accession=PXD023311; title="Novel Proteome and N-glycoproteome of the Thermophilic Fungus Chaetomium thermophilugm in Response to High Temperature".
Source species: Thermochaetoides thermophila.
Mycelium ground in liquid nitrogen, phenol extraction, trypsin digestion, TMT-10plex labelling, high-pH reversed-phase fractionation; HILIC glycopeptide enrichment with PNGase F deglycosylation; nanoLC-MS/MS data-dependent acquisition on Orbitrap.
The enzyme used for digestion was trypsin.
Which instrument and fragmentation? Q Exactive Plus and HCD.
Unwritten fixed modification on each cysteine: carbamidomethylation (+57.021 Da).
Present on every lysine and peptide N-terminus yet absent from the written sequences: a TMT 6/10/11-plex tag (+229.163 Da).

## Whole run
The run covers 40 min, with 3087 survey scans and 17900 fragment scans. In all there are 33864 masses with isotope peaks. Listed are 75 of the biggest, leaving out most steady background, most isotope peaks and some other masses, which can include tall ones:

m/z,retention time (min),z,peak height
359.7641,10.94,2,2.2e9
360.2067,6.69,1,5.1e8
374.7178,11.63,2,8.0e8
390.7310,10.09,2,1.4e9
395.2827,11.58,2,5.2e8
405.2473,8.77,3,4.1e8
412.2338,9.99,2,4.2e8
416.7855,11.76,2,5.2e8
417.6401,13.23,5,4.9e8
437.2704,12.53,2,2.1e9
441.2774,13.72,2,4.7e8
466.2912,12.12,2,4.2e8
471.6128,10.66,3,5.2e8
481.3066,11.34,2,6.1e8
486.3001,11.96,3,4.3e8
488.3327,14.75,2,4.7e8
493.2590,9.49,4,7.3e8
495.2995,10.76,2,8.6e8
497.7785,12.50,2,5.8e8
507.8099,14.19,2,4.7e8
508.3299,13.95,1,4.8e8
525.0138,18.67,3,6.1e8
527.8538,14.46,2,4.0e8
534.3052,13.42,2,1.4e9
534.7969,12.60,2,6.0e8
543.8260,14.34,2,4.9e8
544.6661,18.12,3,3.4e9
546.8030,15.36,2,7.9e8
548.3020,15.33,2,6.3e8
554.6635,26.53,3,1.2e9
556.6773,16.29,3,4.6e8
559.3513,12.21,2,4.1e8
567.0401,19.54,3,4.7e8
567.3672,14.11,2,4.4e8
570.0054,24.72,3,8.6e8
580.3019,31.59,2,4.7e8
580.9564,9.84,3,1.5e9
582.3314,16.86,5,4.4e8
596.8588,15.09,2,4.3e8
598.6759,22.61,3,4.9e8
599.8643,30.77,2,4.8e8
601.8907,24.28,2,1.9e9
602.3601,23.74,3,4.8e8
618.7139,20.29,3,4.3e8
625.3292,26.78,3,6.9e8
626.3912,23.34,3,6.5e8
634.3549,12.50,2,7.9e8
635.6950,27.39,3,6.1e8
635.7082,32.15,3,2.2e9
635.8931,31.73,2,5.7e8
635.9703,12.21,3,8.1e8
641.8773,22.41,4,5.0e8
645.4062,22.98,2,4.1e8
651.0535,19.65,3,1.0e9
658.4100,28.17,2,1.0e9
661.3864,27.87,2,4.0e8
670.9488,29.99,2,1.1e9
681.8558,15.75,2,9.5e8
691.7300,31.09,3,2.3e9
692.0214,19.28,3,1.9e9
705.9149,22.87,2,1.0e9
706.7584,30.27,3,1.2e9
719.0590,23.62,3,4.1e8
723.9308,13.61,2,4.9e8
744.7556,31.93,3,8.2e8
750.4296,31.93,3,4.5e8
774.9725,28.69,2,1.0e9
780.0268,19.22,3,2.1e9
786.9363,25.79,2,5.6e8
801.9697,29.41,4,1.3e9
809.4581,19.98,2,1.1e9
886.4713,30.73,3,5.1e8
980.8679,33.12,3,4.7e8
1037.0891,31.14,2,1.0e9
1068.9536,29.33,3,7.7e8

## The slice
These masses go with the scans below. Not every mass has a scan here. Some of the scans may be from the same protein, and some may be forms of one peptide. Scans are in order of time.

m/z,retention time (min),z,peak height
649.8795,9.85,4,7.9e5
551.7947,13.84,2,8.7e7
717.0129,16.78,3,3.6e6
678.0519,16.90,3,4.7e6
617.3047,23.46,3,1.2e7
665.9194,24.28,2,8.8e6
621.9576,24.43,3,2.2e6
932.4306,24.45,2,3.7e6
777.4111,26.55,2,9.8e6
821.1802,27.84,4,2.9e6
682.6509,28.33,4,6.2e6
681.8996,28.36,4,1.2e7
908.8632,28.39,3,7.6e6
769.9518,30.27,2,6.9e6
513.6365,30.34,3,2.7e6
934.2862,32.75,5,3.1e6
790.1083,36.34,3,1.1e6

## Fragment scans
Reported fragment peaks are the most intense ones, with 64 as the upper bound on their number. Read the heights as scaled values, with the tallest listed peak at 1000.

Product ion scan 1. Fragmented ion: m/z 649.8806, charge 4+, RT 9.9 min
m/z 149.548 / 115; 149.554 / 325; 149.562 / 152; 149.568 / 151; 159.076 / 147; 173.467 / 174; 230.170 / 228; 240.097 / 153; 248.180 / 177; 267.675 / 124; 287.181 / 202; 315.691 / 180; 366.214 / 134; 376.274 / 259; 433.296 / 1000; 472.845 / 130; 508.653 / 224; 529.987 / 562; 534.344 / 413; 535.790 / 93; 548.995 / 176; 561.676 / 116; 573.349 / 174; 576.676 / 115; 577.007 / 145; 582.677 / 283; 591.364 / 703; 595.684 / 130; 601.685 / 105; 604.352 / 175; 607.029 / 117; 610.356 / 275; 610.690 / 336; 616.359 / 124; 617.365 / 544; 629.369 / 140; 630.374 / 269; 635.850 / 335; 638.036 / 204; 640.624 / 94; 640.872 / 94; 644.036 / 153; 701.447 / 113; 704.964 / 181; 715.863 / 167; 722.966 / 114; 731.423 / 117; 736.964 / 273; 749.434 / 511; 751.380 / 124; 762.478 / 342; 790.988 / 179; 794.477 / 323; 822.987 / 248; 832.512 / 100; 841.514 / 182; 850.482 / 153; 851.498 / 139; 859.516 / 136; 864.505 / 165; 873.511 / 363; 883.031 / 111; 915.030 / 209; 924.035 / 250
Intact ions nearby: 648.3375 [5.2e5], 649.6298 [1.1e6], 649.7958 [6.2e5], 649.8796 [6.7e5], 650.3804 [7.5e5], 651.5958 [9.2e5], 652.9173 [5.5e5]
Possible sequences:
  KKPGM(ox)VGAN(deam)GTTTGGTGK as its M+1 isotope (confidence 90%)
Fragment annotation: {"y1+": 376.274, "y2+": 433.296, "y3+": 534.344, "y3++": 267.675, "y4+": 591.364, "y6+": 749.434, "y7+": 850.482, "b2++": 472.845, "b7++": 701.447, "b8++": 736.964, "b9++": 794.477, "b9+++": 529.987, "b10++": 822.987, "b10+++": 548.995, "b11++": 873.511, "b11+++": 582.677, "b12++": 924.035, "b12+++": 616.359, "y4-H2O+": 573.349, "y4-H2O++": 287.181, "y5-H2O+": 630.374, "y5-H2O++": 315.691, "y6-H2O+": 731.423, "y6-H2O++": 366.214, "b11-H2O++": 864.505, "b12-H2O++": 915.030, "internal GT": 159.076, "tag ion": 230.170}

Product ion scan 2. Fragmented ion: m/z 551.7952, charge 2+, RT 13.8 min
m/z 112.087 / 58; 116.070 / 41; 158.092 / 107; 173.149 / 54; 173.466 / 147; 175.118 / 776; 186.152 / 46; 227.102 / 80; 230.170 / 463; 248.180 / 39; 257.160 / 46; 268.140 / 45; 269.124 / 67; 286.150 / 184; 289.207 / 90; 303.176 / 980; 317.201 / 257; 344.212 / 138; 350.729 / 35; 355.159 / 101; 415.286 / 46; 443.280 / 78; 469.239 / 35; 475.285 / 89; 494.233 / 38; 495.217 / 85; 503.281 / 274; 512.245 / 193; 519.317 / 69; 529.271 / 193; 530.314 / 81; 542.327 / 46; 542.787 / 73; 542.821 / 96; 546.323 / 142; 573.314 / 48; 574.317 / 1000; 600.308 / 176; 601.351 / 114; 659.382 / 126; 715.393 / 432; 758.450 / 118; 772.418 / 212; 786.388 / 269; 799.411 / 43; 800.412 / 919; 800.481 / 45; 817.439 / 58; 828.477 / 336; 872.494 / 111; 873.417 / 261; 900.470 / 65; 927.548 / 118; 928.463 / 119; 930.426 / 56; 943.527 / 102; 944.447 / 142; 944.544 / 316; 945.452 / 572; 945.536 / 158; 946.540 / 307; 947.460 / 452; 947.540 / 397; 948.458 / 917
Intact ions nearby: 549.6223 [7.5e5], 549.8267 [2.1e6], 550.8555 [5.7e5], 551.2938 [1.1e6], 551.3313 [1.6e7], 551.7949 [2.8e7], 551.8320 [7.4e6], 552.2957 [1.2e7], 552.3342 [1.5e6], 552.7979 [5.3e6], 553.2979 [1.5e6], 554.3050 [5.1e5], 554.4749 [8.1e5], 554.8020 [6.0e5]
Possible sequences:
  SWAPEQR (confidence 98%)
Fragment annotation: {"y1+": 175.118, "y2+": 303.176, "y4+": 529.271, "y5+": 600.308, "y6+": 786.388, "b1+": 317.201, "b2+": 503.281, "b3+": 574.317, "b5+": 800.412, "b6+": 928.463, "y1-NH3+": 158.092, "y2-NH3+": 286.150, "y4-NH3+": 512.245, "a1+": 289.207, "a2+": 475.285, "a3+": 546.323, "a5+": 772.418, "a6+": 900.470, "precursor-H2O++": 542.787, "internal PE": 227.102, "internal PEQ": 355.159, "immonium R-NH3": 112.087, "tag ion": 230.170}
Probable second peptide in the scan: NVSANLVR, charge 2, m/z 551.33; its peaks: b2+ 443.280, b3+ 530.314, b4+ 601.351, y6+ 659.382, b5+ 715.393, y7+ 758.450, b6+ 828.477, b7+ 927.548

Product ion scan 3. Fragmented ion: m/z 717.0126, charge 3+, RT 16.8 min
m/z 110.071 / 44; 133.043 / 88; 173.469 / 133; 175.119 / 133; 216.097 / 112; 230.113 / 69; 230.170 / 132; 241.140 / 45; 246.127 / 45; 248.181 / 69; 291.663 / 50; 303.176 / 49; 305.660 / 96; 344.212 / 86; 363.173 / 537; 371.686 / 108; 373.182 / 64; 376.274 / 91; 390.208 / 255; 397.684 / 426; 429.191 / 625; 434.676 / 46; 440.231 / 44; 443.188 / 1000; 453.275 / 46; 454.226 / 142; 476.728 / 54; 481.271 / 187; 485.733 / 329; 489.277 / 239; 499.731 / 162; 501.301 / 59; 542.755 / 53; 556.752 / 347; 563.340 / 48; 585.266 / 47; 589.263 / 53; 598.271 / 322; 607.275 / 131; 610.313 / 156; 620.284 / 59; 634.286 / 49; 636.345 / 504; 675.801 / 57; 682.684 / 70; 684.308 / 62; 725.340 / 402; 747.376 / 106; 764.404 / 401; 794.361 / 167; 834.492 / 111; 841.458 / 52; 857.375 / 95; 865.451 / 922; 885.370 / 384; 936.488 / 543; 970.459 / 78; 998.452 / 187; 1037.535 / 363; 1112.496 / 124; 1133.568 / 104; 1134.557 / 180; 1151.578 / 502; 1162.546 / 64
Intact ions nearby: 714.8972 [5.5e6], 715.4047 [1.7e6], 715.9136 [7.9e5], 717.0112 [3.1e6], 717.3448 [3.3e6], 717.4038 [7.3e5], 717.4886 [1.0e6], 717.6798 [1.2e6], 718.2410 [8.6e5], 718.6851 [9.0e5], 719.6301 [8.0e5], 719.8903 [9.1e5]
Possible sequences:
  NHEDCINTATQFVSQR (confidence 99%)
Fragment annotation: {"y1+": 175.119, "y2+": 303.176, "y3+": 390.208, "y4+": 489.277, "y5+": 636.345, "y6+": 764.404, "y7+": 865.451, "y8+": 936.488, "y9+": 1037.535, "y10+": 1151.578, "b1+": 344.212, "b2+": 481.271, "b2++": 241.140, "b3+": 610.313, "b3++": 305.660, "b4+": 725.340, "b4++": 363.173, "b5+": 885.370, "b5++": 443.188, "b6+": 998.452, "b6++": 499.731, "b7+": 1112.496, "b7++": 556.752, "b8++": 607.275, "y3-NH3+": 373.182, "y6-NH3+": 747.376, "y10-H2O+": 1133.568, "y10-NH3+": 1134.557, "b5-NH3++": 434.676, "b8-H2O++": 598.271, "b9-NH3++": 634.286, "b10-H2O++": 684.308, "a2+": 453.275, "a5+": 857.375, "a6+": 970.459, "internal NT": 216.097, "internal TQ": 230.113, "immonium H": 110.071, "immonium C(cam)": 133.043, "tag ion": 230.170}

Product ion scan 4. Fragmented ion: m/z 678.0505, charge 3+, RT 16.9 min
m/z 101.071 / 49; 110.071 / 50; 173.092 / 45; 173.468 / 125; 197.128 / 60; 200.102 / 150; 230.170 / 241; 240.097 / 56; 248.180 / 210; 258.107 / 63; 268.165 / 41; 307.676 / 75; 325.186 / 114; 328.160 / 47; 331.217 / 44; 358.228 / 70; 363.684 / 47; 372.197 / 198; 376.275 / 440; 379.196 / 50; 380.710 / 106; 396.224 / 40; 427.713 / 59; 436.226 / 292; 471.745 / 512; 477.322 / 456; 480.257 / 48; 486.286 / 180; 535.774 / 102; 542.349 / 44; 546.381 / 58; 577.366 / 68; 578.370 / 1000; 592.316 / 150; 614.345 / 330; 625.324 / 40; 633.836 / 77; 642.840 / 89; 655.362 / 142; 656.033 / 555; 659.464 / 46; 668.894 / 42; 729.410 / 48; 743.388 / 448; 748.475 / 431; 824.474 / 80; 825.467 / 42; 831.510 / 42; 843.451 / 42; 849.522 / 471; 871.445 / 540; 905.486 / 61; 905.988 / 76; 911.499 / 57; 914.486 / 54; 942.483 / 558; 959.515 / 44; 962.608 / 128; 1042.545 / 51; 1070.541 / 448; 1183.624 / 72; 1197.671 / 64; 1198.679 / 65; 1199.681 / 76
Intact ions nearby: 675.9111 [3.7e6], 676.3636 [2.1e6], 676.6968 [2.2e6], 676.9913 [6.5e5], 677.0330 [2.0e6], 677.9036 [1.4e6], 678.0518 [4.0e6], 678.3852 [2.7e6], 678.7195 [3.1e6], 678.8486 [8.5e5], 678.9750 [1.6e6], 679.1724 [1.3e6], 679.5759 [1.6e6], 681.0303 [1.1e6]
Possible sequences:
  QQQEQAQLTAVTTK (confidence 99%)
Fragment annotation: {"y1+": 376.275, "y2+": 477.322, "y3+": 578.370, "y5+": 748.475, "y6+": 849.522, "y7+": 962.608, "b1+": 358.228, "b2+": 486.286, "b3+": 614.345, "b4+": 743.388, "b5+": 871.445, "b6+": 942.483, "b7+": 1070.541, "b8+": 1183.624, "y6-H2O+": 831.510, "a5+": 843.451, "a6+": 914.486, "a7+": 1042.545, "internal TA": 173.092, "internal QA": 200.102, "internal QE-H2O": 240.097, "internal QE": 258.107, "internal QAQ": 328.160, "immonium Q": 101.071, "tag ion": 230.170}

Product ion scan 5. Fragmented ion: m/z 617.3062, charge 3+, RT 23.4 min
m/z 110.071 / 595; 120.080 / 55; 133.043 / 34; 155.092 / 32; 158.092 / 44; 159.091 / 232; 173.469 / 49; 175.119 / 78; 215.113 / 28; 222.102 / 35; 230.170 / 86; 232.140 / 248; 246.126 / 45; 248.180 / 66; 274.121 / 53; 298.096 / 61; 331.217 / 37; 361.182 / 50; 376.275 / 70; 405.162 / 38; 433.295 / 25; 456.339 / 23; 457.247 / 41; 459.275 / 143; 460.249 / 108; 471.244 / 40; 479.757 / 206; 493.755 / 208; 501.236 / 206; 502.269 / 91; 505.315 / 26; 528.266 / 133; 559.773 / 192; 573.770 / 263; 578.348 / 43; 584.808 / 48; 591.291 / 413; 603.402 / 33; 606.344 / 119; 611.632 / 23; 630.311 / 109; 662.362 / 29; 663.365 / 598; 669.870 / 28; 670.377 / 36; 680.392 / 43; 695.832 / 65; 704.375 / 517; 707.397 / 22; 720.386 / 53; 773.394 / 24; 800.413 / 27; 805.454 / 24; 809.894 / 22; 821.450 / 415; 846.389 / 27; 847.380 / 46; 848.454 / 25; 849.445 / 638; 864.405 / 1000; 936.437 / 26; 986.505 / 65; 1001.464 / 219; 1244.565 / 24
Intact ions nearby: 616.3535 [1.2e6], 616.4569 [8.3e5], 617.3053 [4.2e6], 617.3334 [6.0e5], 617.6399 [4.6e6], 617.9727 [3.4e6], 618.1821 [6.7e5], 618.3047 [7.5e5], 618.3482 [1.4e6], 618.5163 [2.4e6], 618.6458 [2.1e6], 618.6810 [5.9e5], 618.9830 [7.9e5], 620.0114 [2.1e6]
Possible sequences:
  TQFGWHCIMVEGR (confidence 99%)
Fragment annotation: {"y1+": 175.119, "y2+": 232.140, "y3+": 361.182, "y4+": 460.249, "y5+": 591.291, "y6+": 704.375, "y7+": 864.405, "y8+": 1001.464, "y8++": 501.236, "y10+": 1244.565, "b1+": 331.217, "b2+": 459.275, "b3+": 606.344, "b4+": 663.365, "b5+": 849.445, "b6+": 986.505, "b6++": 493.755, "b7++": 573.770, "b8++": 630.311, "b9++": 695.832, "b11++": 809.894, "y1-NH3+": 158.092, "y2-NH3+": 215.113, "y7-H2O+": 846.389, "y7-NH3+": 847.380, "a3+": 578.348, "a5+": 821.450, "precursor-NH3+++": 611.632, "internal CI-CO": 246.126, "internal CI": 274.121, "internal HC": 298.096, "internal CIM": 405.162, "immonium H": 110.071, "immonium F": 120.080, "immonium C(cam)": 133.043, "immonium W": 159.091, "tag ion": 230.170}

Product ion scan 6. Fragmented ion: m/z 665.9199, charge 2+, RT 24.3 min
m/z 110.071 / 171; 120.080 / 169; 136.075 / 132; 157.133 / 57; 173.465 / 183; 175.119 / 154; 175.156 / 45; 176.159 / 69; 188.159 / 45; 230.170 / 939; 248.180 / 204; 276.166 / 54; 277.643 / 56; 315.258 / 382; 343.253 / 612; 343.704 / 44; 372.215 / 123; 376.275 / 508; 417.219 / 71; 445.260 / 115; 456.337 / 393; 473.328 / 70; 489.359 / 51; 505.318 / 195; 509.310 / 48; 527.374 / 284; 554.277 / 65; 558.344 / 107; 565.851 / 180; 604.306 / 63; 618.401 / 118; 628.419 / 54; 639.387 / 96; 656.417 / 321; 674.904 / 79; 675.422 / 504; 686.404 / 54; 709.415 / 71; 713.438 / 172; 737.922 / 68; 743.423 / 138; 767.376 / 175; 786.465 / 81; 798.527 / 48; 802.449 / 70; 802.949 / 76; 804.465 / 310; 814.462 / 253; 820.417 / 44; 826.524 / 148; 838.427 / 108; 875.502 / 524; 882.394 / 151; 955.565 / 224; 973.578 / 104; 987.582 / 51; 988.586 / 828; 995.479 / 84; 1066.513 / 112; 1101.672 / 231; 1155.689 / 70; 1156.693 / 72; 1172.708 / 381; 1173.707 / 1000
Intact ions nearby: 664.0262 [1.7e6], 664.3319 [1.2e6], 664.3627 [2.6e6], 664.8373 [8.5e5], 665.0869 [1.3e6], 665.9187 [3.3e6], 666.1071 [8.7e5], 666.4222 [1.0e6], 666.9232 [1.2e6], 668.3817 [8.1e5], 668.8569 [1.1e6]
Possible sequences:
  ILAEGLEK (confidence 99%)
Fragment annotation: {"y1+": 376.275, "y2+": 505.318, "y3+": 618.401, "y4+": 675.422, "y5+": 804.465, "y6+": 875.502, "y7+": 988.586, "b1+": 343.253, "b2+": 456.337, "b3+": 527.374, "b4+": 656.417, "b5+": 713.438, "b6+": 826.524, "b7+": 955.565, "a1+": 315.258, "a4+": 628.419, "a6+": 798.527, "tag ion": 230.170}
Probable second peptide in the scan: SGALQGAIAIDYAQETR, charge 3, m/z 665.02; its peaks: y1+ 175.119, y2+ 276.166, b3+ 445.260, b4+ 558.344, y5+ 604.306, b5+ 686.404, b6+ 743.423, b7+ 814.462, y7+ 882.394, y8+ 995.479, y9+ 1066.513

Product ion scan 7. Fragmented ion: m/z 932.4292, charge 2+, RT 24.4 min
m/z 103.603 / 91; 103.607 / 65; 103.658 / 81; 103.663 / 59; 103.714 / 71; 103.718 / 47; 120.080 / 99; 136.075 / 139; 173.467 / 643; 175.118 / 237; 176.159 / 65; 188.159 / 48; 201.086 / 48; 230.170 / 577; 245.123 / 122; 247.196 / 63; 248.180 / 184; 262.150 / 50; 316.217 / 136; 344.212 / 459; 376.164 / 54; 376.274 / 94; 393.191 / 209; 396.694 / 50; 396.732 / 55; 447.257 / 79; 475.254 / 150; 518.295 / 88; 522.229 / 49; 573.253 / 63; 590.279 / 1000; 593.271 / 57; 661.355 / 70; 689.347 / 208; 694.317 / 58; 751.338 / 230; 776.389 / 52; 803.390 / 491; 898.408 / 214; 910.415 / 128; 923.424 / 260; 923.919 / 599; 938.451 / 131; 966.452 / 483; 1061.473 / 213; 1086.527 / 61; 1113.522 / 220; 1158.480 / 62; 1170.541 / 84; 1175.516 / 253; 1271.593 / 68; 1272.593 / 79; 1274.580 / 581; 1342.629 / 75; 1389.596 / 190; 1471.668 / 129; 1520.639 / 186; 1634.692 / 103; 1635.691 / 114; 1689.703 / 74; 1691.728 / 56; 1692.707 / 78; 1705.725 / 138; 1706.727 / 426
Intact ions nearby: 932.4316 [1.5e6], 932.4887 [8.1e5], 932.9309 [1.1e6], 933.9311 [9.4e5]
Possible sequences:
  NMDVNYFGTAEMSR (confidence 99%)
Fragment annotation: {"y1+": 175.118, "y2+": 262.150, "y3+": 393.191, "y4+": 522.229, "y5+": 593.271, "y6+": 694.317, "y7+": 751.338, "y8+": 898.408, "y9+": 1061.473, "y10+": 1175.516, "y11+": 1274.580, "y12+": 1389.596, "y13+": 1520.639, "b1+": 344.212, "b2+": 475.254, "b3+": 590.279, "b4+": 689.347, "b5+": 803.390, "b6+": 966.452, "b7+": 1113.522, "b8+": 1170.541, "b9+": 1271.593, "b10+": 1342.629, "b11+": 1471.668, "y2-NH3+": 245.123, "y3-NH3+": 376.164, "y10-NH3+": 1158.480, "b3-NH3+": 573.253, "a1+": 316.217, "a2+": 447.257, "a4+": 661.355, "precursor-H2O++": 923.424, "precursor-NH3++": 923.919, "internal AE": 201.086, "immonium F": 120.080, "immonium Y": 136.075, "tag ion": 230.170, "b9+ isotope": 1272.593}

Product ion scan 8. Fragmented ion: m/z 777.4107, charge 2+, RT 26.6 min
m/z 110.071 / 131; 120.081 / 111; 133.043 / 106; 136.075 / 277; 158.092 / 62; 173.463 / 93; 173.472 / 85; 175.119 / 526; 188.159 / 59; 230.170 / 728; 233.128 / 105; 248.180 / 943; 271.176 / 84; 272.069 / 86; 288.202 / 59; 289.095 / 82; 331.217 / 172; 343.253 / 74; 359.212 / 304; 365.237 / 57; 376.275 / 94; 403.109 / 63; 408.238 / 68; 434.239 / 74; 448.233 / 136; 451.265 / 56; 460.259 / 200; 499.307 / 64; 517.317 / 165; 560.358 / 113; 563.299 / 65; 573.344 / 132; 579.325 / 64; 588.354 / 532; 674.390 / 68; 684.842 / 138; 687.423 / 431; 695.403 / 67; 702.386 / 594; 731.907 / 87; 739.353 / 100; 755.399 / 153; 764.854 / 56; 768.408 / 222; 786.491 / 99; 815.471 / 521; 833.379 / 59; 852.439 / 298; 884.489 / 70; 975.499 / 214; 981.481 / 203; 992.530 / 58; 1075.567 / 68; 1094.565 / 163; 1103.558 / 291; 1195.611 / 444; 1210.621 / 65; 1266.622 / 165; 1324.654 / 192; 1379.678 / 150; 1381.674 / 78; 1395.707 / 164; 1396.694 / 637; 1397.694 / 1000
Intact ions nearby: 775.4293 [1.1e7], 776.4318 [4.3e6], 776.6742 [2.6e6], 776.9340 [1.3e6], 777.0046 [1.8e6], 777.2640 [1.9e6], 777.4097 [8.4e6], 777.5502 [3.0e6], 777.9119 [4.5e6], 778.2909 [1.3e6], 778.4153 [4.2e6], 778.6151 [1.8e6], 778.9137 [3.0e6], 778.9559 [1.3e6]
Possible sequences:
  ETLELCQYIR (confidence 99%)
Fragment annotation: {"y1+": 175.119, "y2+": 288.202, "y3+": 451.265, "y4+": 579.325, "y5+": 739.353, "y6+": 852.439, "y7+": 981.481, "y8+": 1094.565, "y9+": 1195.611, "b1+": 359.212, "b2+": 460.259, "b3+": 573.344, "b4+": 702.386, "b5+": 815.471, "b6+": 975.499, "b7+": 1103.558, "b8+": 1266.622, "y1-NH3+": 158.092, "y2-NH3+": 271.176, "y3-NH3+": 434.239, "a1+": 331.217, "a4+": 674.390, "a7+": 1075.567, "precursor-H2O++": 768.408, "internal CQ": 289.095, "immonium C(cam)": 133.043, "immonium Y": 136.075, "tag ion": 230.170}

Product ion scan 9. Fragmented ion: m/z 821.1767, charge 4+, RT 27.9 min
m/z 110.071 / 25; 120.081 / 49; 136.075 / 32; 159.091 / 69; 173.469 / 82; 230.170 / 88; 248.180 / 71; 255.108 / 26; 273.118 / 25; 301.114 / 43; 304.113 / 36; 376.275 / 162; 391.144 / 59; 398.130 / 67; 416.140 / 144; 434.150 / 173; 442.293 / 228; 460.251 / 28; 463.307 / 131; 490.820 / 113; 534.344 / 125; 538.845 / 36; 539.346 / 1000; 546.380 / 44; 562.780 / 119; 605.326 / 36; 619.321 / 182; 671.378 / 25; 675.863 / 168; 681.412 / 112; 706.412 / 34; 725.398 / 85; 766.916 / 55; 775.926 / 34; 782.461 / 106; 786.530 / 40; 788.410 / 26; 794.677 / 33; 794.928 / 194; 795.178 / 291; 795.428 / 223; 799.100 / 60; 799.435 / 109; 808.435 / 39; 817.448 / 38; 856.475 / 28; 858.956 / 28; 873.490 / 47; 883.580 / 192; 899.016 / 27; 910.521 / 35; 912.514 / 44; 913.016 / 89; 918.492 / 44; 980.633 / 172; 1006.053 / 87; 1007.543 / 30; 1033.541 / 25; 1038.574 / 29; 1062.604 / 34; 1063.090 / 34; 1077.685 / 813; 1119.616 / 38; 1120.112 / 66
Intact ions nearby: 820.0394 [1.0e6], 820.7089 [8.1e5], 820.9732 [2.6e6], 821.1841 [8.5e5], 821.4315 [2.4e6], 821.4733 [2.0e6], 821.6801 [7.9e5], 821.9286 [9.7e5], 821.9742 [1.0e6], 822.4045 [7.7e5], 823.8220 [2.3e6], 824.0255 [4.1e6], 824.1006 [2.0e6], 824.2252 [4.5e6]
Possible sequences:
  TQNVHGEEIIVTTTSQFEQQTFASK (confidence 99%)
Fragment annotation: {"y1+": 376.275, "y2+": 463.307, "y3+": 534.344, "y4+": 681.412, "y5+": 782.461, "y6+": 910.521, "y7+": 1038.574, "b8++": 562.780, "b9++": 619.321, "b10++": 675.863, "b11++": 725.398, "b12++": 775.926, "b12-H2O++": 766.916, "immonium H": 110.071, "immonium F": 120.081, "tag ion": 230.170}

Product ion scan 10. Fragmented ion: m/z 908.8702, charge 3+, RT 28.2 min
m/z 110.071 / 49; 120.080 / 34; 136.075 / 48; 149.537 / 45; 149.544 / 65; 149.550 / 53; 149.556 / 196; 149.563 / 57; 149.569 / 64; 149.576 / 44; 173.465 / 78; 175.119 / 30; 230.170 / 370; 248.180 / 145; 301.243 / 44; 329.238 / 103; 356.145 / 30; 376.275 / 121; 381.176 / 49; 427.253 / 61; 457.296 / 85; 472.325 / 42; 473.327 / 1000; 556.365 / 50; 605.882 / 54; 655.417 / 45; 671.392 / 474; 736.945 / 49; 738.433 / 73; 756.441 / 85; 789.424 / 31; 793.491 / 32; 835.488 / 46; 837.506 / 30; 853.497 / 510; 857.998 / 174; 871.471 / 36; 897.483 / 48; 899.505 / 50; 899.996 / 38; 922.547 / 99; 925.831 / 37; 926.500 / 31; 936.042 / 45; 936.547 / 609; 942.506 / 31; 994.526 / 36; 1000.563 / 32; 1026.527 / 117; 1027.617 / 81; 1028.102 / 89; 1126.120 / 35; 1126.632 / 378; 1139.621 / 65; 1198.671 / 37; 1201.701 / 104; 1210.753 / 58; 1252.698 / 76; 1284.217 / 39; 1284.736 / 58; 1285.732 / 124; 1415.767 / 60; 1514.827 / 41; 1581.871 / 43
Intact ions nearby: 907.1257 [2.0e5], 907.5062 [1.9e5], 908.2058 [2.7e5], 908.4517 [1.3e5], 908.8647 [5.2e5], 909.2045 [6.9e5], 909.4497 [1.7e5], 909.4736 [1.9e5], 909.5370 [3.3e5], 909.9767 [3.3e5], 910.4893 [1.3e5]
Possible sequences:
  VQVDPEEILYVKPPADPK (confidence 90%)
Fragment annotation: {"y1+": 376.275, "y2+": 473.327, "y5+": 756.441, "y6+": 853.497, "y6++": 427.253, "y7+": 1210.753, "y7++": 605.882, "y8++": 655.417, "y9++": 736.945, "y10++": 793.491, "y17++": 1198.671, "b1+": 329.238, "b2+": 457.296, "b3+": 556.365, "b4+": 671.392, "b6+": 897.483, "b7+": 1026.527, "b8+": 1139.621, "b9+": 1252.698, "b10+": 1415.767, "b11+": 1514.827, "b12++": 936.547, "b16++": 1126.632, "y5-H2O+": 738.433, "y6-H2O+": 835.488, "a1+": 301.243, "internal PEE": 356.145, "internal PPAD": 381.176, "immonium Y": 136.075, "tag ion": 230.170}

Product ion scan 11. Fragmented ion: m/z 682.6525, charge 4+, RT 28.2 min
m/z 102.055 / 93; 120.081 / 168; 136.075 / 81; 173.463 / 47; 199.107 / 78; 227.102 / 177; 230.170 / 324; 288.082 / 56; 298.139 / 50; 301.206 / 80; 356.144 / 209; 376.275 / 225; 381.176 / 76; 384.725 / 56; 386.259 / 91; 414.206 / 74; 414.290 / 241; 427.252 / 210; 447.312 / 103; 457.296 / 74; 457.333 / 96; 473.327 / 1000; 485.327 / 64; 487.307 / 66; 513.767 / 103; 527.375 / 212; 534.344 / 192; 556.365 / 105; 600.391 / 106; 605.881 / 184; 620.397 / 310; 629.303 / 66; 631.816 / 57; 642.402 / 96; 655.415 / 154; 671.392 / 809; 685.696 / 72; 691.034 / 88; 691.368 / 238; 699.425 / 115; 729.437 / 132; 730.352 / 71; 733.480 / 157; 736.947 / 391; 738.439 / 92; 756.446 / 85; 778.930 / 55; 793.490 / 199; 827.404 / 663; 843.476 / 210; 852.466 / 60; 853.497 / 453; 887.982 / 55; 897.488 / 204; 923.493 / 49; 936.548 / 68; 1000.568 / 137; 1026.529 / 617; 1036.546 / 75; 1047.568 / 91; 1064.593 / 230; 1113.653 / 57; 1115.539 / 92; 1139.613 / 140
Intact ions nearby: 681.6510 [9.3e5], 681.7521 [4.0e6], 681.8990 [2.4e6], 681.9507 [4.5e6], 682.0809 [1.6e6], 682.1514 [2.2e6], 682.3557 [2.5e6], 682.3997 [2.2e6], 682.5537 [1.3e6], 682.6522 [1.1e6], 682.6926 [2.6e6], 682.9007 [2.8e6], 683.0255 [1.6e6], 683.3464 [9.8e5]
Possible sequences:
  VQVDPEEILYVKPPADPK as its M+3 isotope (confidence 99%)
Fragment annotation: {"y1+": 376.275, "y2+": 473.327, "y5+": 756.446, "y6+": 853.497, "y6++": 427.252, "y7++": 605.881, "y8++": 655.415, "y9++": 736.947, "y10++": 793.490, "b2+": 457.296, "b3+": 556.365, "b4+": 671.392, "b6+": 897.488, "b7+": 1026.529, "b8+": 1139.613, "b12++": 936.548, "y5-H2O+": 738.439, "internal PE-CO": 199.107, "internal PE": 227.102, "internal PEE": 356.144, "internal PPAD": 381.176, "internal VK": 457.333, "internal YVK": 620.397, "internal LYVK": 733.480, "immonium E": 102.055, "immonium Y": 136.075, "tag ion": 230.170}

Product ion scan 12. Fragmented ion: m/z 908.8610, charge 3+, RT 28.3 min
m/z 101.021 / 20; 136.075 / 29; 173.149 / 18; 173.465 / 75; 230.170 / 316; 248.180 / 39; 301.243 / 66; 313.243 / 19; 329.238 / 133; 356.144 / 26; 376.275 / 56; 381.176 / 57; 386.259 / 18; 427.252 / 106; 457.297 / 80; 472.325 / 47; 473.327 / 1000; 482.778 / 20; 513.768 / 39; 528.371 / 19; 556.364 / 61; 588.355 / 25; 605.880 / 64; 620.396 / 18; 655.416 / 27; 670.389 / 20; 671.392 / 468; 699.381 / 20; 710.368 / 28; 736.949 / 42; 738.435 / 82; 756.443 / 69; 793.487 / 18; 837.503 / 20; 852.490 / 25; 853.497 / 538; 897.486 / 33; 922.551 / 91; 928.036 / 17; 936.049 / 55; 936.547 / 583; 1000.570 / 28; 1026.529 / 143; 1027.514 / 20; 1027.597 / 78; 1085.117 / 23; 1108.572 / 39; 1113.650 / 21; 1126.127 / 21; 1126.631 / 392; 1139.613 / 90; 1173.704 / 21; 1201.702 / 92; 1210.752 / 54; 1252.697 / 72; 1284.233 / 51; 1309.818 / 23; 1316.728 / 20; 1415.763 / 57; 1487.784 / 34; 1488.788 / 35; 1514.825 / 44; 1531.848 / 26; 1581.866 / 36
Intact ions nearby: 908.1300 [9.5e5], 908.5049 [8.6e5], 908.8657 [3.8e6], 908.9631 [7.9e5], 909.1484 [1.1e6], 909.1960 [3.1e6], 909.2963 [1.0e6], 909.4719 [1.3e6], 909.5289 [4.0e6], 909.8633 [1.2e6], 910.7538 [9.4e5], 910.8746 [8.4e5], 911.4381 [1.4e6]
The same precursor as scan 10 and at about the same time. The peaks in common include scan 10's y5+, y6+, y6++, y7+, y7++, y8++, y9++ and y10++.
Possible sequences:
  VQVDPEEILYVKPPADPK (confidence 99%)
Fragment annotation: {"y1+": 376.275, "y2+": 473.327, "y3+": 588.355, "y5+": 756.443, "y6+": 853.497, "y6++": 427.252, "y7+": 1210.752, "y7++": 605.880, "y8+": 1309.818, "y8++": 655.416, "y9++": 736.949, "y10++": 793.487, "y14++": 1027.597, "y15++": 1085.117, "b1+": 329.238, "b2+": 457.297, "b3+": 556.364, "b4+": 671.392, "b6+": 897.486, "b7+": 1026.529, "b8+": 1139.613, "b9+": 1252.697, "b10+": 1415.763, "b11+": 1514.825, "b12++": 936.547, "b16++": 1126.631, "y5-H2O+": 738.435, "y16-NH3++": 1126.127, "b12-NH3++": 928.036, "a1+": 301.243, "a3+": 528.371, "internal PEE": 356.144, "internal PPAD": 381.176, "internal YVK": 620.396, "immonium Y": 136.075, "tag ion": 230.170}

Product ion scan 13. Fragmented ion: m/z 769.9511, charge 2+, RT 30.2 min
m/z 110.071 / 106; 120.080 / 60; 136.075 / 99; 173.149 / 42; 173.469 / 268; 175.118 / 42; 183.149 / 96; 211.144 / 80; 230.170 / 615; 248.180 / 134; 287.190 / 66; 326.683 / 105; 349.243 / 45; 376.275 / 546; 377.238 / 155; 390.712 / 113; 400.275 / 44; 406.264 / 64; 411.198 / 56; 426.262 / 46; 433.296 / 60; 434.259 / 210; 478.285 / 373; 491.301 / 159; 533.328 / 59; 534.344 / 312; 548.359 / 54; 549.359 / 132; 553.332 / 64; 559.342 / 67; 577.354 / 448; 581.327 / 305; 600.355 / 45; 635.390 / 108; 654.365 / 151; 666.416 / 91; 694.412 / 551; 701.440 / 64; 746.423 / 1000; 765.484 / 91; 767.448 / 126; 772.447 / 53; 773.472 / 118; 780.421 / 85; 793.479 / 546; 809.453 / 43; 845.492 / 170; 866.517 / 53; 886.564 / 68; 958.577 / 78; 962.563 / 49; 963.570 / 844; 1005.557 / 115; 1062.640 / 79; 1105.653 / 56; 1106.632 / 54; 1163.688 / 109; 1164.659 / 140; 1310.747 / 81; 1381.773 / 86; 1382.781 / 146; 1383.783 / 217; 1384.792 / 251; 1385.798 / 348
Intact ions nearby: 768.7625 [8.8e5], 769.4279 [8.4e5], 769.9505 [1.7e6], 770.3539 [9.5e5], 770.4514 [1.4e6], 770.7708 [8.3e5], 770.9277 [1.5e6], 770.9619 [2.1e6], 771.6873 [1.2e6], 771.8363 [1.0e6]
Possible sequences:
  GFFLVPDTGK (confidence 99%)
Fragment annotation: {"y1+": 376.275, "y2+": 433.296, "y3+": 534.344, "y5+": 746.423, "y6+": 845.492, "y7+": 958.577, "y8+": 1105.653, "b1+": 287.190, "b2+": 434.259, "b3+": 581.327, "b4+": 694.412, "b5+": 793.479, "b7+": 1005.557, "a2+": 406.264, "a4+": 666.416, "a5+": 765.484, "immonium F": 120.080, "tag ion": 230.170}

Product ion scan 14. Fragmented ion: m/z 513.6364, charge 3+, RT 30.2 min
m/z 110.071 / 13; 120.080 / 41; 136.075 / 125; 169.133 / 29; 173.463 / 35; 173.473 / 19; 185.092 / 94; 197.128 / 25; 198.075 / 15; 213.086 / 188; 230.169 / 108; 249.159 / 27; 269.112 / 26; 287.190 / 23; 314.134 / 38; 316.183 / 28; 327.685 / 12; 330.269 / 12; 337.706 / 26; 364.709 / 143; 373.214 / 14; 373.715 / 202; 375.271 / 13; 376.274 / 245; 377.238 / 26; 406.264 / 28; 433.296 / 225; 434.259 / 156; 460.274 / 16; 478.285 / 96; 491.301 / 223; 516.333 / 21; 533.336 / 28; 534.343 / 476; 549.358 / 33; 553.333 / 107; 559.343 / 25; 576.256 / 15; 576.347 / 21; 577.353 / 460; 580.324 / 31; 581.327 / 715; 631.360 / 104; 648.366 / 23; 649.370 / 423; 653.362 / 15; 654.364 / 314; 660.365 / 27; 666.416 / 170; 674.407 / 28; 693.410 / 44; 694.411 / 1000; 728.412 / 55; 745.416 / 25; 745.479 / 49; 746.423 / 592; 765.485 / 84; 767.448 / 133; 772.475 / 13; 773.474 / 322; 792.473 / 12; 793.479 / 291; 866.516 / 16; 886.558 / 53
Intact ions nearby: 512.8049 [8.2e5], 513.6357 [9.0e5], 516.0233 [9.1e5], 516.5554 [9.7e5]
The same neutral mass as scan 13, in a different charge state and at about the same time. Recurring here: scan 13's b2+, b3+, b4+, b5+, y1+, y2+, y3+ and y5+.
Possible sequences:
  GFFLVPDTGK (confidence 99%)
Fragment annotation: {"y1+": 376.274, "y2+": 433.296, "y3+": 534.343, "y4+": 649.370, "y5+": 746.423, "y5++": 373.715, "b1+": 287.190, "b2+": 434.259, "b3+": 581.327, "b4+": 694.411, "b5+": 793.479, "y3-H2O+": 516.333, "y4-H2O+": 631.360, "y4-H2O++": 316.183, "y5-H2O+": 728.412, "y5-H2O++": 364.709, "a2+": 406.264, "a4+": 666.416, "a5+": 765.485, "internal VP-CO": 169.133, "internal PD-CO": 185.092, "internal VP": 197.128, "internal PD": 213.086, "internal PDT": 314.134, "immonium F": 120.080, "tag ion": 230.169}

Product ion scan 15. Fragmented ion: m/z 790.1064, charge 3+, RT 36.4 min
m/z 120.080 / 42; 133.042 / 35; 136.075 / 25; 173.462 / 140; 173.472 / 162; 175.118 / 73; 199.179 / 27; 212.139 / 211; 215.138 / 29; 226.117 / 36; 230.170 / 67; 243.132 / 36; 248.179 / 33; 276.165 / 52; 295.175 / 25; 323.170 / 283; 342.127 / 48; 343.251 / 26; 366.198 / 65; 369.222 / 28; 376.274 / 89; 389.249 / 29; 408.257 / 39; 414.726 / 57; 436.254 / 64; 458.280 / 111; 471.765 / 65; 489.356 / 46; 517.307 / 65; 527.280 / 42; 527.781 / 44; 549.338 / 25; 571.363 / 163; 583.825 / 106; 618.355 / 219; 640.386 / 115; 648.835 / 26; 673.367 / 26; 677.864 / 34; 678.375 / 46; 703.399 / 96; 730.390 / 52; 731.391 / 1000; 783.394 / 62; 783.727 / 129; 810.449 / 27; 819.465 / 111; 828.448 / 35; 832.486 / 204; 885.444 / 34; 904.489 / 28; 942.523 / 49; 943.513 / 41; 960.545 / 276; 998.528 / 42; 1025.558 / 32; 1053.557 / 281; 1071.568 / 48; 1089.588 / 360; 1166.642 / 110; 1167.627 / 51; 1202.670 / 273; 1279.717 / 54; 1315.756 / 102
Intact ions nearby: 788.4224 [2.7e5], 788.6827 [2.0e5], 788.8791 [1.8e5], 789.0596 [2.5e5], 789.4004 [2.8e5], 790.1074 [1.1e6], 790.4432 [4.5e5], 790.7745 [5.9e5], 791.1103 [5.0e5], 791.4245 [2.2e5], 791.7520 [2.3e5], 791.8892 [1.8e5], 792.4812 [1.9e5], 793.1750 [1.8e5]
Possible sequences:
  IDICPPQILEQTITQITR (confidence 99%)
Fragment annotation: {"y1+": 175.118, "y2+": 276.165, "y3+": 389.249, "y4+": 517.307, "y5+": 618.355, "y7+": 832.486, "y8+": 960.545, "y9+": 1089.588, "y10+": 1202.670, "y11+": 1315.756, "y14++": 819.465, "b1+": 343.251, "b2+": 458.280, "b3+": 571.363, "b4+": 731.391, "b5+": 828.448, "b7+": 1053.557, "b8+": 1166.642, "b9+": 1279.717, "y8-NH3+": 943.513, "y9-H2O+": 1071.568, "a4+": 703.399, "a7+": 1025.558, "internal TI": 215.138, "internal PQ": 226.117, "internal LE": 243.132, "internal PPQ": 323.170, "internal PPQI": 436.254, "internal PPQIL": 549.338, "internal PPQILE": 678.375, "immonium C(cam)": 133.042, "tag ion": 230.170}

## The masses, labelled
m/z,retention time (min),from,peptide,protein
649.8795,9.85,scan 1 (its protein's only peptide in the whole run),KKPGM(ox)VGAN(deam)GTTTGGTGK as its M+1 isotope,vesicle-fusing ATPase (G0S2U5) (rests on one peptide)
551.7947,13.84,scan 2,SWAPEQR,Putative tRNA-binding protein (G0S6Y9)
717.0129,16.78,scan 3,NHEDCINTATQFVSQR,GTP-binding protein 1-like protein (G0SFQ3)
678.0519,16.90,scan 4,QQQEQAQLTAVTTK,Putative pre-mRNA splicing factor (G0SFL3)
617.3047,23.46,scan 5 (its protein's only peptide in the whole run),TQFGWHCIMVEGR,Peptidyl-prolyl cis-trans isomerase (G0SHH8) (rests on one peptide)
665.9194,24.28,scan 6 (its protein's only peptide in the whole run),ILAEGLEK,Nudix hydrolase domain-containing protein (G0S8S3) (rests on one peptide)
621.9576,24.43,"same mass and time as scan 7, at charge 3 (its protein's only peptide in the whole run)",NMDVNYFGTAEMSR,3-dehydrosphinganine reductase (G0S4H2) (rests on one peptide)
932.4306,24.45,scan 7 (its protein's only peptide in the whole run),NMDVNYFGTAEMSR,3-dehydrosphinganine reductase (G0S4H2) (rests on one peptide)
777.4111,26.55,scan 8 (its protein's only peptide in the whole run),ETLELCQYIR,Uncharacterized protein (G0S9X5) (rests on one peptide)
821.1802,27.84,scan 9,TQNVHGEEIIVTTTSQFEQQTFASK,Putative pre-mRNA splicing factor (G0SFL3)
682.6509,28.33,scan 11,VQVDPEEILYVKPPADPK as its M+3 isotope,Putative tRNA-binding protein (G0S6Y9)
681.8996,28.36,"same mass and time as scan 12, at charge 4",VQVDPEEILYVKPPADPK,Putative tRNA-binding protein (G0S6Y9)
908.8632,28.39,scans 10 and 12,VQVDPEEILYVKPPADPK,Putative tRNA-binding protein (G0S6Y9)
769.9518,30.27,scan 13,GFFLVPDTGK,Putative pre-mRNA splicing factor (G0SFL3)
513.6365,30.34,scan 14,GFFLVPDTGK,Putative pre-mRNA splicing factor (G0SFL3)
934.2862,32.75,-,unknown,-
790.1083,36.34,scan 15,IDICPPQILEQTITQITR,GTP-binding protein 1-like protein (G0SFQ3)

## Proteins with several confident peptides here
- Scans 2, 10, 11 and 12: 2 peptides of Putative tRNA-binding protein (CTHT_0035530, G0S6Y9, Chaetomium thermophilum). These scans cover residues 71-77 and 109-126 of its 406 residues.
- Scans 3 and 15: 2 peptides of GTP-binding protein 1-like protein (CTHT_0071710, G0SFQ3, Chaetomium thermophilum). These scans cover residues 334-351 and 367-382 of its 536 residues.
- Scans 4, 9, 13 and 14: 3 peptides of Putative pre-mRNA splicing factor (CTHT_0071250, G0SFL3, Chaetomium thermophilum). These scans cover residues 2005-2043 and 2244-2253 of its 2309 residues.